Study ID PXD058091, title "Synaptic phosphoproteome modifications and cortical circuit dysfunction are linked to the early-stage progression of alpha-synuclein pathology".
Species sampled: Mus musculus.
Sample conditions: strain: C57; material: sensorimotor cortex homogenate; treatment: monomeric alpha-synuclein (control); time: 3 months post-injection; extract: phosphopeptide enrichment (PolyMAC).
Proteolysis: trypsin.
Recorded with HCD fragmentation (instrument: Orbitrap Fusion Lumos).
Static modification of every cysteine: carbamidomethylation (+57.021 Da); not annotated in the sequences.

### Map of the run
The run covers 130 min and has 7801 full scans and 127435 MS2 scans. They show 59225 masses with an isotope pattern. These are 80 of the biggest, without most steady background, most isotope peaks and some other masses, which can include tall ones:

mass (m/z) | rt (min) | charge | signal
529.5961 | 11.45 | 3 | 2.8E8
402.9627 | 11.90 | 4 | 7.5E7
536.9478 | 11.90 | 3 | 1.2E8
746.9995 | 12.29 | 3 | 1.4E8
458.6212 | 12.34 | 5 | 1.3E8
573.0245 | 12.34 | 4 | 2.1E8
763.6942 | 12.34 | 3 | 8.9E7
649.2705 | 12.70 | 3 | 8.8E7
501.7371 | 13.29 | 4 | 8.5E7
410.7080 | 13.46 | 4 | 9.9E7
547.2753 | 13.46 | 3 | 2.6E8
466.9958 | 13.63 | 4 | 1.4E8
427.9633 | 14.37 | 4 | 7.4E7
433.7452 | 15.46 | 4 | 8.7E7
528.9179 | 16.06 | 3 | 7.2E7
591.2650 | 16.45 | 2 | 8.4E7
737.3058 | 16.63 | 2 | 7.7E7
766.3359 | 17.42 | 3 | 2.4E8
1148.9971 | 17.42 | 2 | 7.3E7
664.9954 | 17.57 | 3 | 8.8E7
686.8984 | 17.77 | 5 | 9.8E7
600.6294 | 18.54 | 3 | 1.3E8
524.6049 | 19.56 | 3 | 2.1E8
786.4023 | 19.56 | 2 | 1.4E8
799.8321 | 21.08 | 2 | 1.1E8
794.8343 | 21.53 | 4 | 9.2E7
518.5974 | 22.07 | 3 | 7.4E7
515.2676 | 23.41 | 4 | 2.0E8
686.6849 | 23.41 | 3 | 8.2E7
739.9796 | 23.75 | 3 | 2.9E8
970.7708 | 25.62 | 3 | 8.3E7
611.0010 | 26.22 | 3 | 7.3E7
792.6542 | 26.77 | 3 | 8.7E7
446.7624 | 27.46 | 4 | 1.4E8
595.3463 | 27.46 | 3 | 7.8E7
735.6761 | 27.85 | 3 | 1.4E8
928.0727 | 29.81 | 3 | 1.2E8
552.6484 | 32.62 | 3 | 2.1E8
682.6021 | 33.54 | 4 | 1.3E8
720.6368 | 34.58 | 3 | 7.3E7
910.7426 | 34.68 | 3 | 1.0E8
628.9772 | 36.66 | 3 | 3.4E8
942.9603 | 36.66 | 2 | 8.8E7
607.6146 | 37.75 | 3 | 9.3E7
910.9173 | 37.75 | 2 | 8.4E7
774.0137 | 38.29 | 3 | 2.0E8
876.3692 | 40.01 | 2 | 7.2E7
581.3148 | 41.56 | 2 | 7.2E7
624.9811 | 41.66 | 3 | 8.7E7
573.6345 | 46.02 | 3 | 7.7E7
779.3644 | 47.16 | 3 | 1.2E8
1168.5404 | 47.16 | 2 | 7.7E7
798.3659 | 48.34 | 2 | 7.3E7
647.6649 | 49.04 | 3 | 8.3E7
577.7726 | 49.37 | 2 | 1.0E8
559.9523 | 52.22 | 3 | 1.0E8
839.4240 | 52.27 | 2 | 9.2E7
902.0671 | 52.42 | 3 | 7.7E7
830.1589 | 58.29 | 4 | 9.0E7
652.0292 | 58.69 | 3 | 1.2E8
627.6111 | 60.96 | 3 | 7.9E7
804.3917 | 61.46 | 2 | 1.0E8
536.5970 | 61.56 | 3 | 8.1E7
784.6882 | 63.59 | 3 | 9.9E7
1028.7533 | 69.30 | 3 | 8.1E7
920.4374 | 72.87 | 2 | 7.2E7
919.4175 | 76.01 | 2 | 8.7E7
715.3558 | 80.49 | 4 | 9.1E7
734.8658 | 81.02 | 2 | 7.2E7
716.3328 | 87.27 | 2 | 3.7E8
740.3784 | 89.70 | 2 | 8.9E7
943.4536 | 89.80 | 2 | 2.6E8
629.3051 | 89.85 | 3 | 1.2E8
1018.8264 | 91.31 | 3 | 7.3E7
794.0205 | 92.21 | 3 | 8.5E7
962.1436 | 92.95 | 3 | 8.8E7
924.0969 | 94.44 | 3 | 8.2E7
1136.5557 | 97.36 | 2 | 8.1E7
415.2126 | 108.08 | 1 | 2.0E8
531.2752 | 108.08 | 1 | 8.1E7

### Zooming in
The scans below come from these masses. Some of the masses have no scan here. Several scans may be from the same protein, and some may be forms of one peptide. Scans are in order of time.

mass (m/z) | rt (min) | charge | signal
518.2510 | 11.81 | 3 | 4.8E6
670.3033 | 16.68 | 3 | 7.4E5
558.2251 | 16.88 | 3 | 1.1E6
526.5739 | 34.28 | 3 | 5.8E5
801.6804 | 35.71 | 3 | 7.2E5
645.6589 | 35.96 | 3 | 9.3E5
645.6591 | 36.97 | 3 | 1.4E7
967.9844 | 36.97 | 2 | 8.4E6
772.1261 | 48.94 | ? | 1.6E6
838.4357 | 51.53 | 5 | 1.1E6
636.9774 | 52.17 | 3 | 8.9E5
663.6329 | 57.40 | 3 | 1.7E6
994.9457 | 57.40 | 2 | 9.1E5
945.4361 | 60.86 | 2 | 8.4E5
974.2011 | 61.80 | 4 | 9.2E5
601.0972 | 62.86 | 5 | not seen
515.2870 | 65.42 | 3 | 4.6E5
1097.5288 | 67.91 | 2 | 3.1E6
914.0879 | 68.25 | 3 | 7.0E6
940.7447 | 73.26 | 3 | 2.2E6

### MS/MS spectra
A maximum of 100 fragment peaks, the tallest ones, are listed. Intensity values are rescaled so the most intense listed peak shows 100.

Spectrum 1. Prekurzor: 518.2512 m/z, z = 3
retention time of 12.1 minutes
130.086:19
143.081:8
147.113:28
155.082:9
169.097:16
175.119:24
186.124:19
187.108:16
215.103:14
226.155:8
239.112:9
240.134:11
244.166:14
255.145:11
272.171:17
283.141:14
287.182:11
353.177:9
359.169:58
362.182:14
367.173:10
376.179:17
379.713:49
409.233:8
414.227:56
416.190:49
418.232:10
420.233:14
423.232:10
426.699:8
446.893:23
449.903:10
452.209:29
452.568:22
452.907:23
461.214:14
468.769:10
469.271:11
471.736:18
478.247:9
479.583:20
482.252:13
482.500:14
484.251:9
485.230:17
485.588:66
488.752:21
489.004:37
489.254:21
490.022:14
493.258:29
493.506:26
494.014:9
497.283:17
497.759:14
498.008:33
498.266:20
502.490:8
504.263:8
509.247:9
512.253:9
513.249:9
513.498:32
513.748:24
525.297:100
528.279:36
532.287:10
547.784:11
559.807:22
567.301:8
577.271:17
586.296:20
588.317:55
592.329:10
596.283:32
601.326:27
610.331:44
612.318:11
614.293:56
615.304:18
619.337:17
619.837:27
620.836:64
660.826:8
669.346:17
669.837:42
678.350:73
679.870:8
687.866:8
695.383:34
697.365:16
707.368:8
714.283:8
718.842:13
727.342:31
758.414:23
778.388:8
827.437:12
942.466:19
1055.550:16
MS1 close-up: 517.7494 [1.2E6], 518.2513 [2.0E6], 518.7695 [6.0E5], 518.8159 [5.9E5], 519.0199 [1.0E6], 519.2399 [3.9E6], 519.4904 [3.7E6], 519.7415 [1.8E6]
Fragment assignments: 147.113: y1+ +K, 418.232: y4+ +SPS, 758.414: y7+ +PSR, 379.713: y7++, 577.271: y10++ +LDS[+79.9663], 669.837: y12++ +GK, 727.342: y13++ +D, 485.230: y13+++, 215.103: b2+ +VD, 130.086: y1-NH3+, 827.437: y8-H3PO4+, 414.227: y8-H3PO4++, 942.466: y9-H3PO4+, 471.736: y9-H3PO4++, 1055.550: y10-H3PO4+, 528.279: y10-H3PO4++, 592.329: y11-H3PO4++, 620.836: y12-H3PO4++, 660.826: y12-H2O++, 678.350: y13-H3PO4++, 610.331: b6-H2O+, 697.365: b7-H3PO4+, 187.108: a2+, 485.588: prec-H3PO4+++, 512.253: prec-H2O+++
Candidate: VDGKLDS[+79.9663]PSRSPSK (0.95)
From: Phospholipid transfer protein C2CD2L (C2cd2l, Q80X80)

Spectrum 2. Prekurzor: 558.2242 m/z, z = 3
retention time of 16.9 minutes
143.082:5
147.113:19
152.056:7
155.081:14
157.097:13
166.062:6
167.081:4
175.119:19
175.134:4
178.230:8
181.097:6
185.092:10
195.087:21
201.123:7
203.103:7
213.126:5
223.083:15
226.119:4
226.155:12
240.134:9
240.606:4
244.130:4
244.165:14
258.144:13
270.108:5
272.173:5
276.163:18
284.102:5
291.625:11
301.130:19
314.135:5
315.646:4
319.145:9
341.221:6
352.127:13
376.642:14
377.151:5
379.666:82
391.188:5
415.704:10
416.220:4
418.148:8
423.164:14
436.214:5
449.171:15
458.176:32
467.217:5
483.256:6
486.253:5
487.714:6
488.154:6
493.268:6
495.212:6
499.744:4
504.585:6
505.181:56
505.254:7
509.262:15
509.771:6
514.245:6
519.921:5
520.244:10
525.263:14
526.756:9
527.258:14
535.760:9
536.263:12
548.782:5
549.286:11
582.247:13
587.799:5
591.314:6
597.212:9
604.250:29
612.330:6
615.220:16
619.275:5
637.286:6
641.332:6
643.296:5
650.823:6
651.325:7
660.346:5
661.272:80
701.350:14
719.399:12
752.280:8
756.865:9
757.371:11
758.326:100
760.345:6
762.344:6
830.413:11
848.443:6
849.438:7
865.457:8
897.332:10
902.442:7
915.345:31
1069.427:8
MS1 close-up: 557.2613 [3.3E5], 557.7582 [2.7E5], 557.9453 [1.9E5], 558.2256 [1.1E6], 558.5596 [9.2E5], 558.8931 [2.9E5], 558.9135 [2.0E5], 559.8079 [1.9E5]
Fragment assignments: 175.119: y1+ +R, 418.148: y2+ +Y[+79.9663], 505.181: y3+ +S, 604.250: y4+ +V, 661.272: y5+ +G, 758.326: y6+ +P, 379.666: y6++, 301.130: b2+ +YH, 495.212: b4+ +GH, 582.247: b5+ +S, 291.625: b5++, 915.345: b8+ +MSD, 458.176: b8++, 1069.427: b10+ +PG, 488.154: y3-NH3+, 897.332: b8-H2O+, 449.171: b8-H2O++, 467.217: a4+, 155.081: internal PG, 157.097: internal GV, 195.087: internal HG, 226.119: internal GVS-H2O, 244.130: internal GVS, 270.108: internal DPG
Candidate: YHGHSMSDPGVSY[+79.9663]R (0.99)
From: Pyruvate dehydrogenase E1 component subunit alpha, somatic form, mitochondrial (Pdha1, P35486)

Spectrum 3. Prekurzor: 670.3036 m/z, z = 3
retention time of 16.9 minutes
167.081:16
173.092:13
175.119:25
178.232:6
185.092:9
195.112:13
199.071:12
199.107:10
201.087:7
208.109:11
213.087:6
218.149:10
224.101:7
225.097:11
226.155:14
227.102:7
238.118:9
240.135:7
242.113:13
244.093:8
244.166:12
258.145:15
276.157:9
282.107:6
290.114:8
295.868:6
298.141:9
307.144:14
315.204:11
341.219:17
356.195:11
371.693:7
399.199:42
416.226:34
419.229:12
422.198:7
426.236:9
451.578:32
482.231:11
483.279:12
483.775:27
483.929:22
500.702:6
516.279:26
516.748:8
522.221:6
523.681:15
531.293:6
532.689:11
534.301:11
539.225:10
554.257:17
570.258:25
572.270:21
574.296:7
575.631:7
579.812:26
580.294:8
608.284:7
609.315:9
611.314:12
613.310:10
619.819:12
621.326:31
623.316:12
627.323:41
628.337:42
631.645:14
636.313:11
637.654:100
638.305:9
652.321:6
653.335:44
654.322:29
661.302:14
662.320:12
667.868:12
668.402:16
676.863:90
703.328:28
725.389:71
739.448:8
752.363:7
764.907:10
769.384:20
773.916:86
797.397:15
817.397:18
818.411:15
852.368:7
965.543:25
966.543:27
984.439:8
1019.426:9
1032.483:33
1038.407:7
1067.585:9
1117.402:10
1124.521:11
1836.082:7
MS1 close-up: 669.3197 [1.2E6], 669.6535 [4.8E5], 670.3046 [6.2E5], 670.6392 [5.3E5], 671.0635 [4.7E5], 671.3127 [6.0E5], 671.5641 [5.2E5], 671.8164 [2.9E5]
Fragment assignments: 218.149: y2+ +AK, 315.204: y3+ +P, 668.402: y6+ +PKQ, 739.448: y7+ +A, 965.543: y9+ +PE, 483.279: y9++, 638.305: y11++ +ET[+79.9663], 173.092: b2+ +TA, 426.236: y4-NH3+, 242.113: b3-H2O+, 966.543: y9+ M+1
Candidate: TASEGSEAET[+79.9663]PEAPKQPAK picked at isotope +1 (0.70); else something else (0.30)
From: La-related protein 7 (Larp7, Q05CL8), if the peptide is right

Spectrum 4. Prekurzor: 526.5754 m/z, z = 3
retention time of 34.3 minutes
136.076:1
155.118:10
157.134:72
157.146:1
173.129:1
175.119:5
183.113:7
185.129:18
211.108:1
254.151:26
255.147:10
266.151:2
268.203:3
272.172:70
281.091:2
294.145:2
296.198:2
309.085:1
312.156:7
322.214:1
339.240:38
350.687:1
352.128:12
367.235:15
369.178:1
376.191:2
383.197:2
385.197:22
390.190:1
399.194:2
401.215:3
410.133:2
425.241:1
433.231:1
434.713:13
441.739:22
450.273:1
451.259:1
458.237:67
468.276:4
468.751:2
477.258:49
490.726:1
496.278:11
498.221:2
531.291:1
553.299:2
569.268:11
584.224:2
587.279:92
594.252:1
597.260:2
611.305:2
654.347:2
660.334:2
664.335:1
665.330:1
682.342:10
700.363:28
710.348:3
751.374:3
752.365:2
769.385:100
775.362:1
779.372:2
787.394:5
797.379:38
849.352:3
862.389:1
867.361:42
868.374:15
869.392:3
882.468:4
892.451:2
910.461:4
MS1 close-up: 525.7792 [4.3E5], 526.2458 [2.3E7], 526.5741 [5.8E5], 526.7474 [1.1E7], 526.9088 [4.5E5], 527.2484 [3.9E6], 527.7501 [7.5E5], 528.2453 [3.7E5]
Fragment assignments: 175.119: y1+ +R, 531.291: y4+ +ENL, 266.151: y4++, 660.334: y5+ +E, 775.362: y6+ +D, 862.389: y7+ +S, 584.224: b5-H2O+
Candidate: LHS[+79.9663]PSLSDEENLR picked at isotope +1 (0.25); else something else (0.75)
From: 6-pyruvoyl tetrahydrobiopterin synthase (Pts, Q9R1Z7), if the peptide is right

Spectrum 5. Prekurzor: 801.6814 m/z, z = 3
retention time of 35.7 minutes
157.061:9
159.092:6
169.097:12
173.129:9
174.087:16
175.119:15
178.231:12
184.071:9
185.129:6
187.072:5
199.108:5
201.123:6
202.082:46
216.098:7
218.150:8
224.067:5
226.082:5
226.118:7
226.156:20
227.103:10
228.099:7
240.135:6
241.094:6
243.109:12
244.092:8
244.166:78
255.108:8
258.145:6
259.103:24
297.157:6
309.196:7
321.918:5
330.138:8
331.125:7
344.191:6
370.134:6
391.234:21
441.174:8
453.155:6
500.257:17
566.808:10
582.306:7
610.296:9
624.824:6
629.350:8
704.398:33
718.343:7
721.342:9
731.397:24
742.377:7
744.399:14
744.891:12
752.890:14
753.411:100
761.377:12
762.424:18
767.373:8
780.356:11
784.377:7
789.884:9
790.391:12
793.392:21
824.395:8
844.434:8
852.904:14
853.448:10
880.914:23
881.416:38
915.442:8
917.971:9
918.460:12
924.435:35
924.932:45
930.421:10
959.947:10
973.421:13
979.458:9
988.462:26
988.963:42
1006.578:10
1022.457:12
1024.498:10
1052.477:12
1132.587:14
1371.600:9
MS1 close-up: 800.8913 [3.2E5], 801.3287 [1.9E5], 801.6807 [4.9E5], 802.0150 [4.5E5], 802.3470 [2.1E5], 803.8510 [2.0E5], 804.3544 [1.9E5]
Fragment assignments: 244.166: y2+ +PK, 391.234: y3+ +F, 566.808: y10++, 973.421: y19++, 202.082: b2+ +NS, 259.103: b3+ +G, 330.138: b4+ +A, 226.156: y2-H2O+, 880.914: y18-H3PO4++, 924.435: y19-H3PO4++, 959.947: y20-H3PO4++, 988.462: y21-H3PO4++, 1052.477: y23-H3PO4++, 184.071: b2-H2O+, 241.094: b3-H2O+, 370.134: b5-NH3+, 441.174: b6-NH3+, 174.087: a2+, 216.098: internal SGA, 331.125: internal SQD, 881.416: y18-H3PO4++ M+1, 924.932: y19-H3PO4++ M+1, 988.963: y21-H3PO4++ M+1
Candidate: NSGAGASGGS[+79.9663]GSGEN[+0.9840]GRVVSQDFPK (0.90)
From: Glutamate receptor 1 (Gria1, P23818)

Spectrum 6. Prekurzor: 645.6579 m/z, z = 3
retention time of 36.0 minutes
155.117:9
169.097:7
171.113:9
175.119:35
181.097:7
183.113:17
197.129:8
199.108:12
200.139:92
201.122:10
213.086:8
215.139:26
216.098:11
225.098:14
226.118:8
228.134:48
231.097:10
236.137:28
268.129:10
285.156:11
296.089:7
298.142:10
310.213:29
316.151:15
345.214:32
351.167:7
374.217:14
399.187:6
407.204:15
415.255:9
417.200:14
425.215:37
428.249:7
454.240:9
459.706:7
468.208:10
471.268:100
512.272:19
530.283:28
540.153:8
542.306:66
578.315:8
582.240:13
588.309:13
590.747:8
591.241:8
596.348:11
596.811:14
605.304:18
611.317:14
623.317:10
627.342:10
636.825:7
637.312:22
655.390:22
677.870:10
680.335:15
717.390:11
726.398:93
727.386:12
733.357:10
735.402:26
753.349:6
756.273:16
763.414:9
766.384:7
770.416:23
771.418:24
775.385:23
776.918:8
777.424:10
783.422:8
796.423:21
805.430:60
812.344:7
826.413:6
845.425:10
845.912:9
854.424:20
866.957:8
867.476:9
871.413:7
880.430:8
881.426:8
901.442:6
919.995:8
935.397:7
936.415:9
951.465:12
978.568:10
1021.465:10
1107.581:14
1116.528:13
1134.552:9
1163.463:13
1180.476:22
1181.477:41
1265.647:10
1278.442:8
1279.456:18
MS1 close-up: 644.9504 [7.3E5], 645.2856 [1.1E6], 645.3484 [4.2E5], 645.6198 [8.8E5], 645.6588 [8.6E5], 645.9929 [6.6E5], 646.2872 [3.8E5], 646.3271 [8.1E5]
Fragment assignments: 345.214: y3+ +PTK, 775.385: y14++, 854.424: y16++ +GT, 228.134: b2+ +NL, 285.156: b3+ +G, 428.249: y4-H3PO4+, 978.568: y9-H3PO4+, 627.342: y12-H3PO4++, 677.870: y13-H3PO4++, 726.398: y14-H3PO4++, 766.384: y14-H2O++, 776.918: y15-H3PO4++, 805.430: y16-H3PO4++, 845.912: y16-NH3++, 268.129: b3-NH3+, 200.139: a2+, 777.424: y15-H3PO4++ M+1
Candidate: NLGTPTSSTPRPSIT[+79.9663]PTK (0.85); else something else (0.15)
From: Phospholipid transfer protein C2CD2L (C2cd2l, Q80X80)

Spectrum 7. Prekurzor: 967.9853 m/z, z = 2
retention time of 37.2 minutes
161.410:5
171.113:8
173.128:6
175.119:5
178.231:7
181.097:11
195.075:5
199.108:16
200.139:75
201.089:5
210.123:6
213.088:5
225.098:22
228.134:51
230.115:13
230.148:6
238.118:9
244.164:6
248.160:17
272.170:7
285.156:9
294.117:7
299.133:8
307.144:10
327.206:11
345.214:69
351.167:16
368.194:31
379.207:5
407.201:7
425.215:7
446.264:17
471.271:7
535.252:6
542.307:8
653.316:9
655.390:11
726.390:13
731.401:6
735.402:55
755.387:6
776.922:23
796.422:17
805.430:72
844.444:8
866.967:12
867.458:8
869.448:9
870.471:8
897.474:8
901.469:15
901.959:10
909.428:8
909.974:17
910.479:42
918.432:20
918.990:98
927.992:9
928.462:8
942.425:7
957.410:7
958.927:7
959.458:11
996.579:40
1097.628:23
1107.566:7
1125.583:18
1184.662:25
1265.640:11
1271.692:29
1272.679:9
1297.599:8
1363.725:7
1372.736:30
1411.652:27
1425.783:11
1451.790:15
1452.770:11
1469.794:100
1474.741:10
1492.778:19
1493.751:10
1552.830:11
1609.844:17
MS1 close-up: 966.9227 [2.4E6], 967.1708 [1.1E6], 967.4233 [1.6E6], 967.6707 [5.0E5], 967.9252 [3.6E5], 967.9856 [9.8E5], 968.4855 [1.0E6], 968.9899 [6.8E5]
The same neutral mass as scan 6, at another charge. A modification may sit on another residue here, which would move the fragments between the two sites. Shared peaks include that scan's b2+, b3+ and y3+.
Fragment assignments: 248.160: y2+ +TK, 345.214: y3+ +P, 446.264: y4+ +T, 996.579: y9+, 1097.628: y10+ +T, 1184.662: y11+ +S, 1271.692: y12+ +S, 1372.736: y13+ +T, 1469.794: y14+ +P, 735.402: y14++, 228.134: b2+ +NL, 285.156: b3+ +G, 230.148: y2-H2O+, 327.206: y3-H2O+, 1451.790: y14-H2O+, 1452.770: y14-NH3+, 1552.830: y15-H3PO4+, 776.922: y15-H3PO4++, 1609.844: y16-H3PO4+, 805.430: y16-H3PO4++, 901.959: y17-H2O++, 210.123: b2-H2O+, 368.194: b4-H3PO4+, 653.316: b7-H3PO4+, 1492.778: b15-H3PO4+, 200.139: a2+, 918.990: prec-H3PO4++, 959.458: prec-NH3++, 171.113: internal LG, 181.097: internal PT-H2O, 199.108: internal PT
Candidate: NLGT[+79.9663]PTSSTPRPSITPTK (0.99)
From: Phospholipid transfer protein C2CD2L (C2cd2l, Q80X80)

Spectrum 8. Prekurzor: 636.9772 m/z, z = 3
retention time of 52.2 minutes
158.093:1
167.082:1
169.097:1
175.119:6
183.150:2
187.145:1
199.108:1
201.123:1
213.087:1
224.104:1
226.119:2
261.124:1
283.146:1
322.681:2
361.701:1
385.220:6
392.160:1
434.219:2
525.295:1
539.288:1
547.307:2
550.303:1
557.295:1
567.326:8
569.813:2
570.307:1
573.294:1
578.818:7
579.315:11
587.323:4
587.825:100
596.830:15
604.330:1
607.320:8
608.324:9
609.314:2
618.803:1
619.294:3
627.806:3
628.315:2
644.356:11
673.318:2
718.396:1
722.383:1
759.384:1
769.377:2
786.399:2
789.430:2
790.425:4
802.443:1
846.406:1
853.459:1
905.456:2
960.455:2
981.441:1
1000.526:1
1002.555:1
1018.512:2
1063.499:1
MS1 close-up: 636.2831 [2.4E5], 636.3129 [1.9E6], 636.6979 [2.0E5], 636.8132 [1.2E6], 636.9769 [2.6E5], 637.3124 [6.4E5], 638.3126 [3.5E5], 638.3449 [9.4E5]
Fragment assignments: 175.119: y1+ +R, 434.219: y3+ +VC, 547.307: y4+ +L, 644.356: y5+ +P, 322.681: y5++, 759.384: y6+ +D, 846.406: y7+ +S, 960.455: y8+ +N, 618.803: y10++ +LY, 673.318: b6+, 786.399: b7+ +L, 1063.499: b9+ +YN, 158.093: y1-NH3+, 226.119: b2-NH3+, 769.377: b7-NH3+
Candidate: NKSEVDLYNSDPLVCR (0.99)
From: Monoglyceride lipase (Mgll, O35678)

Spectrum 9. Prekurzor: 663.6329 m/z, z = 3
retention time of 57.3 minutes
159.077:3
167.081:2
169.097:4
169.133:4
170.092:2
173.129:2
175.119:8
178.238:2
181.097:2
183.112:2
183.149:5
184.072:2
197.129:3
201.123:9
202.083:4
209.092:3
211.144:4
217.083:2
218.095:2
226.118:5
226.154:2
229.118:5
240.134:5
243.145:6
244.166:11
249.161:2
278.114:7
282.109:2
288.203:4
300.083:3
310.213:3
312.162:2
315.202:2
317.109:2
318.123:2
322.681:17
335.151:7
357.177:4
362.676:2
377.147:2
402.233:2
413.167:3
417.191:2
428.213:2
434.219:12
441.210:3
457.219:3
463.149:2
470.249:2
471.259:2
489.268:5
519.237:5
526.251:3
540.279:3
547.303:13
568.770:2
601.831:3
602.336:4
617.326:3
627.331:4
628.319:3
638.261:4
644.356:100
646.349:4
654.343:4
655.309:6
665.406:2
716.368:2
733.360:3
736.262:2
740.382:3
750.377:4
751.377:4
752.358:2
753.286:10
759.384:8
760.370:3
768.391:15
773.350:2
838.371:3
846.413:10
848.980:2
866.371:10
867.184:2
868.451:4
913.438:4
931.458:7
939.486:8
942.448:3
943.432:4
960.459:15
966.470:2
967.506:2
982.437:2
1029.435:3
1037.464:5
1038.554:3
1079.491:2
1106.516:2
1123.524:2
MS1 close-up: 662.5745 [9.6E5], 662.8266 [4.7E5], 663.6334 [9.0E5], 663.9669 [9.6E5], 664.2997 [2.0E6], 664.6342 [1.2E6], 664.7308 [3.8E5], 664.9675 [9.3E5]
Relative to scan 8, this peptide measures about 79.97 Da heavier. Shared peaks include that scan's y1+, y3+, y4+, y5+, y5++, y6+, y7+ and y8+. Shifted by that mass: scan 8's b6+ to 753.286, b7+ to 866.371.
Fragment assignments: 175.119: y1+ +R, 335.151: y2+ +C, 434.219: y3+ +V, 547.303: y4+ +L, 644.356: y5+ +P, 322.681: y5++, 759.384: y6+ +D, 846.413: y7+ +S, 960.459: y8+ +N, 1123.524: y9+ +Y, 243.145: b2+ +NK, 638.261: b5+ +S[+79.9663]EV, 753.286: b6+ +D, 377.147: b6++, 866.371: b7+ +L, 1029.435: b8+ +Y, 318.123: y2-NH3+, 417.191: y3-NH3+, 627.331: y5-NH3+, 942.448: y8-H2O+, 943.432: y8-NH3+, 226.118: b2-NH3+, 441.210: b4-H3PO4+, 540.279: b5-H3PO4+, 655.309: b6-H3PO4+, 736.262: b6-NH3+, 768.391: b7-H3PO4+, 931.458: b8-H3PO4+, 838.371: a7+, 183.149: internal PL-CO, 184.072: internal NS-H2O, 201.123: internal EV-CO, 202.083: internal NS, 211.144: internal PL, 229.118: internal EV, 278.114: internal YN, 310.213: internal PLV, 317.109: internal NSD
Candidate: NKS[+79.9663]EVDLYNSDPLVCR (0.99)
From: Monoglyceride lipase (Mgll, O35678)

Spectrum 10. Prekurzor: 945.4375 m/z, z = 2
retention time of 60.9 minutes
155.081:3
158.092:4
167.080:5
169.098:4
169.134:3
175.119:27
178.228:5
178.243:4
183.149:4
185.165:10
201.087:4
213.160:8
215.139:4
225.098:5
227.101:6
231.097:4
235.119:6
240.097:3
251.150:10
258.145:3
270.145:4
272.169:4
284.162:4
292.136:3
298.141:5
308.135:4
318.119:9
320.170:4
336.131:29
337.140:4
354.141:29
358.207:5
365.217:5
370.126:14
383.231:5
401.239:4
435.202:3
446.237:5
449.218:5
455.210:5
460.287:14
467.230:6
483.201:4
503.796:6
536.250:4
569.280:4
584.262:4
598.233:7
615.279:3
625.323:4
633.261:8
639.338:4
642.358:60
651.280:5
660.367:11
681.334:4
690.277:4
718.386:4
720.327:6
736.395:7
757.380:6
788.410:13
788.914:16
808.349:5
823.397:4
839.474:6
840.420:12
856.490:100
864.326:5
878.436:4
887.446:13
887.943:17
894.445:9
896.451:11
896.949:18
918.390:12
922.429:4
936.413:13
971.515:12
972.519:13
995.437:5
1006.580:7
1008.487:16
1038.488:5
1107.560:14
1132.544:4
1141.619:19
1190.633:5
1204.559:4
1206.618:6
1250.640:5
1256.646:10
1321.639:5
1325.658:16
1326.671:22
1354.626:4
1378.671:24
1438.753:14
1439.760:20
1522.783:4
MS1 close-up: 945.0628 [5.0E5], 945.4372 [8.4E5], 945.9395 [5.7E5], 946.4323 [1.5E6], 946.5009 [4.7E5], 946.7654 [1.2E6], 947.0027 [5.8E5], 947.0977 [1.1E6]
Fragment assignments: 175.119: y1+ +R, 460.287: y4+ +TAI, 660.367: y6+ +AE, 856.490: y8+ +PV, 971.515: y9+ +D, 1141.619: y11+ +GL, 1256.646: y12+ +N[+0.9840], 354.141: b3+ +ESH, 651.280: b12++, 158.092: y1-NH3+, 642.358: y6-H2O+, 1325.658: y13-H3PO4+, 1438.753: y14-H3PO4+, 788.410: y15-H3PO4++, 336.131: b3-H2O+, 449.218: b4-H2O+, 536.250: b5-H3PO4+, 896.451: prec-H3PO4++, 201.087: internal AE, 225.098: internal SH, 231.097: internal ET, 251.150: internal HL, 788.914: y15-H3PO4++ M+1, 896.949: prec-H3PO4++ M+1, 972.519: y9+ M+1, 1326.671: y13-H3PO4+ M+1, 1439.760: y14-H3PO4+ M+1
Candidate: ESHLS[+79.9663]N[+0.9840]GLDPVAETAIR (0.90)
From: Phospholipid transfer protein C2CD2L (C2cd2l, Q80X80)

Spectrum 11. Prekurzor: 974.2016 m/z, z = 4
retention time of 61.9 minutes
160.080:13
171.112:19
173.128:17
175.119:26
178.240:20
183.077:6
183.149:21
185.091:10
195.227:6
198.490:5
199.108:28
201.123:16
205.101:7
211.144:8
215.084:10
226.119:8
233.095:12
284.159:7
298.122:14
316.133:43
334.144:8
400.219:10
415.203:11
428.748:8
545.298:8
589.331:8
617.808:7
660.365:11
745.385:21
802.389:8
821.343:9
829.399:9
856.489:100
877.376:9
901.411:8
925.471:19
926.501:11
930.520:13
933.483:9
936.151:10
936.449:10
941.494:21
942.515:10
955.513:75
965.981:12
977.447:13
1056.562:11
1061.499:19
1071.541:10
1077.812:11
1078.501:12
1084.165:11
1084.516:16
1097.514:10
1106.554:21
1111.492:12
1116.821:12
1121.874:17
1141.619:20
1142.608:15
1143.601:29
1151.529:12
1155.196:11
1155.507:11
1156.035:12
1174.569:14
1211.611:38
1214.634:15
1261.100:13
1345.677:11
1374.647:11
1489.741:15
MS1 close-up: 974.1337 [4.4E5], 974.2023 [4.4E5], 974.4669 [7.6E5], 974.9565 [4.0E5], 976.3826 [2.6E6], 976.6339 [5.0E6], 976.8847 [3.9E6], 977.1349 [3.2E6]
Fragment assignments: 175.119: y1+ +R, 589.331: y5+, 660.365: y6+ +A, 856.489: y8+ +PV, 428.748: y8++, 1141.619: y11+ +GLD, 233.095: b2+ +MT, 334.144: b3+ +T, 215.084: b2-H2O+, 316.133: b3-H2O+, 415.203: b4-H2O+, 205.101: a2+
Candidate: MTTVLSESSGPS[+79.9663]NASHSSSRESHLSN[+0.9840]GLDPVAETAIR picked at isotope +1 (0.20); else MTTVLSESSGPS[+79.9663]NASHSSSRESHLSNGLDPVAETAIR picked at isotope +2 (0.05); else MTTVLSESSGPSNAS[+79.9663]HSSSRESHLSNGLDPVAETAIR picked at isotope +2 (0.05); else MTTVLS[+79.9663]ESSGPSNASHSSSRESHLSNGLDPVAETAIR picked at isotope +2 (0.05); else something else (0.65)
From: Phospholipid transfer protein C2CD2L (C2cd2l, Q80X80), if the peptide is right

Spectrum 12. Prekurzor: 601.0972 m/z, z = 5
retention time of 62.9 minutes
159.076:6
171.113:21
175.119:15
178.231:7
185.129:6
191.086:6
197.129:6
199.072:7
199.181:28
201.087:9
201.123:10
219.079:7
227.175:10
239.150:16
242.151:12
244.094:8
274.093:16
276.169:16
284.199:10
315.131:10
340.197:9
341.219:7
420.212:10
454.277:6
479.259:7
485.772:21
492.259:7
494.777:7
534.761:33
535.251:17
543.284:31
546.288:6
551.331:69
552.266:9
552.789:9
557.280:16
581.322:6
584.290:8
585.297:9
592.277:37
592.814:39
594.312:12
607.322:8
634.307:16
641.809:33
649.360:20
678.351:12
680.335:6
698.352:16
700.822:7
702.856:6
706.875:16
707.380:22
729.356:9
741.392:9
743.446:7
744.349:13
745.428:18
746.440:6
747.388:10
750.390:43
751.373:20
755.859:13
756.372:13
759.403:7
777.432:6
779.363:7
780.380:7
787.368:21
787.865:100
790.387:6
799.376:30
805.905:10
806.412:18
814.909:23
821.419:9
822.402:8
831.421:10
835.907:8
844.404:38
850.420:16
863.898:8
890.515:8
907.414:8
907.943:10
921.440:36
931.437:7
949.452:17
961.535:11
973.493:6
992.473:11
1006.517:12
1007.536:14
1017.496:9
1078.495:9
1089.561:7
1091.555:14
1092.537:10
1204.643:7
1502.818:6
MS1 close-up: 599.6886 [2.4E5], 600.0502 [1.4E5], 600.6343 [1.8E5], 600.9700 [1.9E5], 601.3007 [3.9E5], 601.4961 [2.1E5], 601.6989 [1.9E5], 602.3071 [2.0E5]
Fragment assignments: 175.119: y1+ +R, 420.212: y7++, 584.290: y10++ +DGR, 641.809: y11++ +D, 698.352: y12++ +L, 755.859: y13++ +D, 799.376: y14++ +S, 863.898: y15++ +E, 171.113: b2+ +LG, 284.199: b3+ +I, 890.515: b9+, 961.535: b10+ +A, 1204.643: b12+ +QD, 702.856: b14++ +AE, 454.277: y4-CH4SO+, 551.331: y5-CH4SO+, 821.419: y7-H2O+, 822.402: y7-NH3+, 743.446: b8-H2O+, 594.312: b12-NH3++
Candidate: LGIAVIHGEAQDAESDLDDGRHSPPM[+15.9949]VR (0.40); else something else (0.60)

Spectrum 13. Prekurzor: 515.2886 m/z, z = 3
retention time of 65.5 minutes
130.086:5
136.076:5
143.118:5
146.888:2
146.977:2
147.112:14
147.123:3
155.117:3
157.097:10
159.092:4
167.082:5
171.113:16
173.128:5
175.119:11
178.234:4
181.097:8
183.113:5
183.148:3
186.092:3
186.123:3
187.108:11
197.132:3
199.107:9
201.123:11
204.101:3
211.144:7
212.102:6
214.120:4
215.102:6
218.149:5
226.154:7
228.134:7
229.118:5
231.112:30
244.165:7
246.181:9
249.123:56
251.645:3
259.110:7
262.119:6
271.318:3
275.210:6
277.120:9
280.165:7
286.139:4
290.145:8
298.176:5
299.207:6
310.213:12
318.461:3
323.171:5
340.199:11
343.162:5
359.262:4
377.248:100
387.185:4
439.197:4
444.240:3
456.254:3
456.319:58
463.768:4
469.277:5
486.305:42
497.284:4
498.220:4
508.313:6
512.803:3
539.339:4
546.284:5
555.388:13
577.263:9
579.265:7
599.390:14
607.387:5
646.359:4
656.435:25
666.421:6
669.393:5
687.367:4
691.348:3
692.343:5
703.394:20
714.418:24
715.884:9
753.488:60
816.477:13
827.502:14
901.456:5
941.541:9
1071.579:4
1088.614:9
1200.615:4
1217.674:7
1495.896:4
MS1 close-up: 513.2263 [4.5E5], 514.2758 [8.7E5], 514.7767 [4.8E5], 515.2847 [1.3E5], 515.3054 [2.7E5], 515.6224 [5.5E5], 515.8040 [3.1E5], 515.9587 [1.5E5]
Fragment assignments: 147.112: y1+ +K, 275.210: y2+ +K, 486.305: y4+ +PN, 599.390: y5+ +L, 714.418: y6+ +D, 827.502: y7+ +I, 941.541: y8+ +N, 1088.614: y9+ +F, 1217.674: y10+ +E, 687.367: y12++ +GV, 715.884: y13++ +G, 171.113: b2+ +LG, 228.134: b3+ +G, 456.254: b5+ +VE, 130.086: y1-NH3+, 469.277: y4-NH3+, 1071.579: y9-NH3+, 1200.615: y10-NH3+, 143.118: a2+, 214.120: internal GGV, 286.139: internal GVE, 340.199: internal PNK, 343.162: internal NID
Candidate: LGGVEFNIDLPNKK (0.99)
From: Copper transport protein ATOX1 (Atox1, O08997)

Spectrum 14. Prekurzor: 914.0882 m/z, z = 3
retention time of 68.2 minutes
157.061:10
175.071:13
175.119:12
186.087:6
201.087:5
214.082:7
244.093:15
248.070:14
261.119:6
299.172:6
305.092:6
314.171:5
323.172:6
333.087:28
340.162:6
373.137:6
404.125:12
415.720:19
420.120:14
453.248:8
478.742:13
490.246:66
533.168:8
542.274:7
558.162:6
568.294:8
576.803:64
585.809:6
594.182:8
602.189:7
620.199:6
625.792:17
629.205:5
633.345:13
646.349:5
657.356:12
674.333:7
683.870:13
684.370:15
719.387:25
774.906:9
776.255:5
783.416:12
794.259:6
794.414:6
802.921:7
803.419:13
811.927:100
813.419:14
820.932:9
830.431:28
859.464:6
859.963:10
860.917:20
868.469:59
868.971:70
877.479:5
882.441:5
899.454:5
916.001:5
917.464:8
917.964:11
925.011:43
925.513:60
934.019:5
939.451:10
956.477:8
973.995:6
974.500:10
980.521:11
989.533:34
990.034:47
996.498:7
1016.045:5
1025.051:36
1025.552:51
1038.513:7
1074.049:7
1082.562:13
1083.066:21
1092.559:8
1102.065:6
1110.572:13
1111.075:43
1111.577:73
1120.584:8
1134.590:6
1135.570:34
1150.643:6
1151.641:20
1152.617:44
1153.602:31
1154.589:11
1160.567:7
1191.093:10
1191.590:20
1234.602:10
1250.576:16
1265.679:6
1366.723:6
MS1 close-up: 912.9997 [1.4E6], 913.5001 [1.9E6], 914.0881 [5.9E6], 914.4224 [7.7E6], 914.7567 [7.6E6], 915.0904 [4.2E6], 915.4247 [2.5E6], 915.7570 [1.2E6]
Fragment assignments: 175.119: y1+ +R, 490.246: y4+ +PMS, 646.349: y5+ +R, 830.431: y7+ +PS, 415.720: y7++, 1250.576: y11+, 625.792: y11++, 860.917: y16++, 917.464: y17++ +L, 973.995: y18++ +L, 1038.513: y19++ +E, 1074.049: y20++ +A, 175.071: b2+ +SS, 594.182: b6+, 794.259: b8+ +AE, 813.419: y7-NH3+, 899.454: y8-H3PO4+, 956.477: y9-H3PO4+, 478.742: y9-H3PO4++, 1152.617: y11-H3PO4+, 576.803: y11-H3PO4++, 1265.679: y12-H3PO4+, 633.345: y12-H3PO4++, 1366.723: y13-H3PO4+, 683.870: y13-H3PO4++, 719.387: y14-H3PO4++, 783.416: y15-H3PO4++, 811.927: y16-H3PO4++, 868.469: y17-H3PO4++, 925.011: y18-H3PO4++, 989.533: y19-H3PO4++, 1025.051: y20-H3PO4++, 1082.562: y21-H3PO4++, 1111.075: y22-H3PO4++, 1191.093: y23-H3PO4++, 157.061: b2-H2O+, 244.093: b3-H2O+, 404.125: b4-H2O+, 776.255: b8-H2O+, 1234.602: b25-H3PO4++, 186.087: internal GQ, 201.087: internal AE, 248.070: internal SC, 299.172: internal LGQ, 305.092: internal SCG, 314.171: internal AEL, 333.087: internal CGD, 373.137: internal GDAE, 420.120: internal SCGD, 684.370: y13-H3PO4++ M+1, 868.971: y17-H3PO4++ M+1, 917.964: y17++ M+1, 925.513: y18-H3PO4++ M+1, 974.500: y18++ M+1, 990.034: y19-H3PO4++ M+1, 1025.552: y20-H3PO4++ M+1, 1083.066: y21-H3PO4++ M+1, 1111.577: y22-H3PO4++ M+1, 1191.590: y23-H3PO4++ M+1
Candidate: SSSCGDAELLGQATLPVGS[+79.9663]PSRPMSR (0.99)
From: Phospholipid transfer protein C2CD2L (C2cd2l, Q80X80)

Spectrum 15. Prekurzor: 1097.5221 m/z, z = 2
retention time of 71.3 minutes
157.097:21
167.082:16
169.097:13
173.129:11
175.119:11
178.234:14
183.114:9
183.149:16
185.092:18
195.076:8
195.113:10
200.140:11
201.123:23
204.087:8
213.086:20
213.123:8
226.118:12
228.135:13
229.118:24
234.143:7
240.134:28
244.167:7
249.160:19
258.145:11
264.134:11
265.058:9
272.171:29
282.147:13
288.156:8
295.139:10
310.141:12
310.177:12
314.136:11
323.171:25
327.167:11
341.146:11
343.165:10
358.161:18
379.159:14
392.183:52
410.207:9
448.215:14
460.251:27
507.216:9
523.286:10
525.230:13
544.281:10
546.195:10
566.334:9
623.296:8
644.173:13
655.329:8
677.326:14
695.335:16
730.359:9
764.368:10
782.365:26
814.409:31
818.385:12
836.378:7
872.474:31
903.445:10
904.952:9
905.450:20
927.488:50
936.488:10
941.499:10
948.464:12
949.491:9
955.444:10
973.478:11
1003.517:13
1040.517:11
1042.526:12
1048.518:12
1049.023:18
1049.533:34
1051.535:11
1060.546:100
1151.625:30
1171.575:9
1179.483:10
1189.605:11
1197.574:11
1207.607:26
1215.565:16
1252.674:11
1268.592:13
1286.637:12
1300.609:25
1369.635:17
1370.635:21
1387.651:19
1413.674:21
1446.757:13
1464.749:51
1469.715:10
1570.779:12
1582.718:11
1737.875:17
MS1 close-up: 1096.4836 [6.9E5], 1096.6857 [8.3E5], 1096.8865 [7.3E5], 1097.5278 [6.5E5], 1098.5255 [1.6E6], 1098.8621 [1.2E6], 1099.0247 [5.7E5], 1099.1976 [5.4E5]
Fragment assignments: 175.119: y1+ +R, 272.171: y2+ +P, 201.123: b2+ +SL, 288.156: b3+ +S, 1570.779: b15+, 818.385: y7-H3PO4+, 955.444: y8-H3PO4+, 1197.574: y10-H3PO4+, 1268.592: y11-H3PO4+, 904.952: y17-H3PO4++, 948.464: y18-H3PO4++, 183.114: b2-H2O+, 173.129: a2+, 1048.518: prec-H3PO4++, 905.450: y17-H3PO4++ M+1, 1049.023: prec-H3PO4++ M+1, 1049.533: prec-H3PO4++ M+2
Candidate: SLSPAATVTAELHYEQGS[+79.9663]PR (0.65); else SLSPAAT[+79.9663]VTAELHYEQGSPR (0.15); else something else (0.20)
The peaks do not settle the modification site.
From: Phospholipid transfer protein C2CD2L (C2cd2l, Q80X80)

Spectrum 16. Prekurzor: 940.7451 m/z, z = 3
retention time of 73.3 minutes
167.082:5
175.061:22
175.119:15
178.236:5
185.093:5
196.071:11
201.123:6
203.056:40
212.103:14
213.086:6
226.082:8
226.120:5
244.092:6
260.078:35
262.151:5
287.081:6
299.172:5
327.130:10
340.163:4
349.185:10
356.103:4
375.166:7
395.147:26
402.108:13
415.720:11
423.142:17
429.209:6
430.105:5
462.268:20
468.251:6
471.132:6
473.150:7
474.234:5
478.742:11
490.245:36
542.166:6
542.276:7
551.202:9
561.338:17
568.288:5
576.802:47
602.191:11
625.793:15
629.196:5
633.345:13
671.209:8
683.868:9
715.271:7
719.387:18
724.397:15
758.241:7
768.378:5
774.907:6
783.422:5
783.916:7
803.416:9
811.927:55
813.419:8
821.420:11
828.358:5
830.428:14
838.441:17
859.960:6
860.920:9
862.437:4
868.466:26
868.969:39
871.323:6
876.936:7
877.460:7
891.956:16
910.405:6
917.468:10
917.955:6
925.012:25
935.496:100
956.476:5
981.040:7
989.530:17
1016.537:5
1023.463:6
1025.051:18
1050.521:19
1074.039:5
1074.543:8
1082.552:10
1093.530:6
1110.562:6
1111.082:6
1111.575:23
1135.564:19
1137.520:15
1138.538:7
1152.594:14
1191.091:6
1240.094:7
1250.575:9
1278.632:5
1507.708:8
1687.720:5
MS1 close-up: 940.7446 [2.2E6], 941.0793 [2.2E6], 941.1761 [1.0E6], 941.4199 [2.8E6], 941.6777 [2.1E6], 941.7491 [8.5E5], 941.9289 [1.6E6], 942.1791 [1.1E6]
Fragment assignments: 175.119: y1+ +R, 262.151: y2+ +S, 490.245: y4+ +PM, 830.428: y7+ +PSR, 415.720: y7++, 1250.575: y11+, 625.793: y11++, 768.378: y14++ +ATL, 860.920: y16++ +GQ, 917.468: y17++ +L, 1074.039: y20++ +AEL, 1240.094: y23++ +CGD, 813.419: y7-NH3+, 956.476: y9-H3PO4+, 478.742: y9-H3PO4++, 1152.594: y11-H3PO4+, 576.802: y11-H3PO4++, 633.345: y12-H3PO4++, 683.868: y13-H3PO4++, 719.387: y14-H3PO4++, 783.422: y15-H3PO4++, 811.927: y16-H3PO4++, 868.466: y17-H3PO4++, 925.012: y18-H3PO4++, 989.530: y19-H3PO4++, 1025.051: y20-H3PO4++, 1082.552: y21-H3PO4++, 1111.082: y22-H3PO4++, 1191.091: y23-H3PO4++, 244.092: b3-H3PO4+, 299.172: internal LGQ, 868.969: y17-H3PO4++ M+1, 1074.543: y20++ M+1
Candidate: SSS[+79.9663]CGDAELLGQATLPVGS[+79.9663]PSRPMSR (0.35); else SS[+79.9663]SCGDAELLGQATLPVGS[+79.9663]PSRPMSR (0.35); else S[+79.9663]SSCGDAELLGQATLPVGS[+79.9663]PSRPMSR (0.30)
The peaks do not settle the modification site.
From: Phospholipid transfer protein C2CD2L (C2cd2l, Q80X80)

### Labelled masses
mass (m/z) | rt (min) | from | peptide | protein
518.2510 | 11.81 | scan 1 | VDGKLDS[+79.9663]PSRSPSK | C2cd2l
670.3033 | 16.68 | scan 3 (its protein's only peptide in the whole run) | TASEGSEAET[+79.9663]PEAPKQPAK picked at isotope +1 (uncertain) | Larp7, if the peptide is right (rests on one peptide)
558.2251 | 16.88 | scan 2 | YHGHSMSDPGVSY[+79.9663]R | Pdha1
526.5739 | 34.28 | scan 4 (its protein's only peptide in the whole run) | LHS[+79.9663]PSLSDEENLR picked at isotope +1 (only a guess) | Pts, if the peptide is right (rests on one peptide)
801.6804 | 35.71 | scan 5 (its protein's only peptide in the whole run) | NSGAGASGGS[+79.9663]GSGEN[+0.9840]GRVVSQDFPK | Gria1 (rests on one peptide)
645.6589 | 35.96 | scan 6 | NLGTPTSSTPRPSIT[+79.9663]PTK | C2cd2l
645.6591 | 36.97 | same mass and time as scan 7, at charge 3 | NLGT[+79.9663]PTSSTPRPSITPTK | C2cd2l
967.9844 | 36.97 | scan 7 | NLGT[+79.9663]PTSSTPRPSITPTK | C2cd2l
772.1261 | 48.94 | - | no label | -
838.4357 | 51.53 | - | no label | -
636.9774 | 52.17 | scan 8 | NKSEVDLYNSDPLVCR | Mgll
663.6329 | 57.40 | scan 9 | NKS[+79.9663]EVDLYNSDPLVCR | Mgll
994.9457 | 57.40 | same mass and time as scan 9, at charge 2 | NKS[+79.9663]EVDLYNSDPLVCR | Mgll
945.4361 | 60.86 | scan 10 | ESHLS[+79.9663]N[+0.9840]GLDPVAETAIR | C2cd2l
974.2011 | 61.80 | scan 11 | MTTVLSESSGPS[+79.9663]NASHSSSRESHLSN[+0.9840]GLDPVAETAIR picked at isotope +1 (only a guess) | C2cd2l, if the peptide is right
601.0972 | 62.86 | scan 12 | LGIAVIHGEAQDAESDLDDGRHSPPM[+15.9949]VR (only a guess) | -
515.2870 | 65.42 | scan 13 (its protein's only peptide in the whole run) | LGGVEFNIDLPNKK | Atox1 (rests on one peptide)
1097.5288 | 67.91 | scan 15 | SLSPAATVTAELHYEQGS[+79.9663]PR (site uncertain) | C2cd2l
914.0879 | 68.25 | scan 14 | SSSCGDAELLGQATLPVGS[+79.9663]PSRPMSR | C2cd2l
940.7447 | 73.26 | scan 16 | SSS[+79.9663]CGDAELLGQATLPVGS[+79.9663]PSRPMSR (site uncertain) | C2cd2l

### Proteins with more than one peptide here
- Scans 1, 6, 7, 10, 14, 15 and 16: 5 peptides of Phospholipid transfer protein C2CD2L (C2cd2l, Q80X80). These scans cover residues 356-381, 394-431, 458-471 and 498-514 of its 706 residues. Scan 11 may belong here too.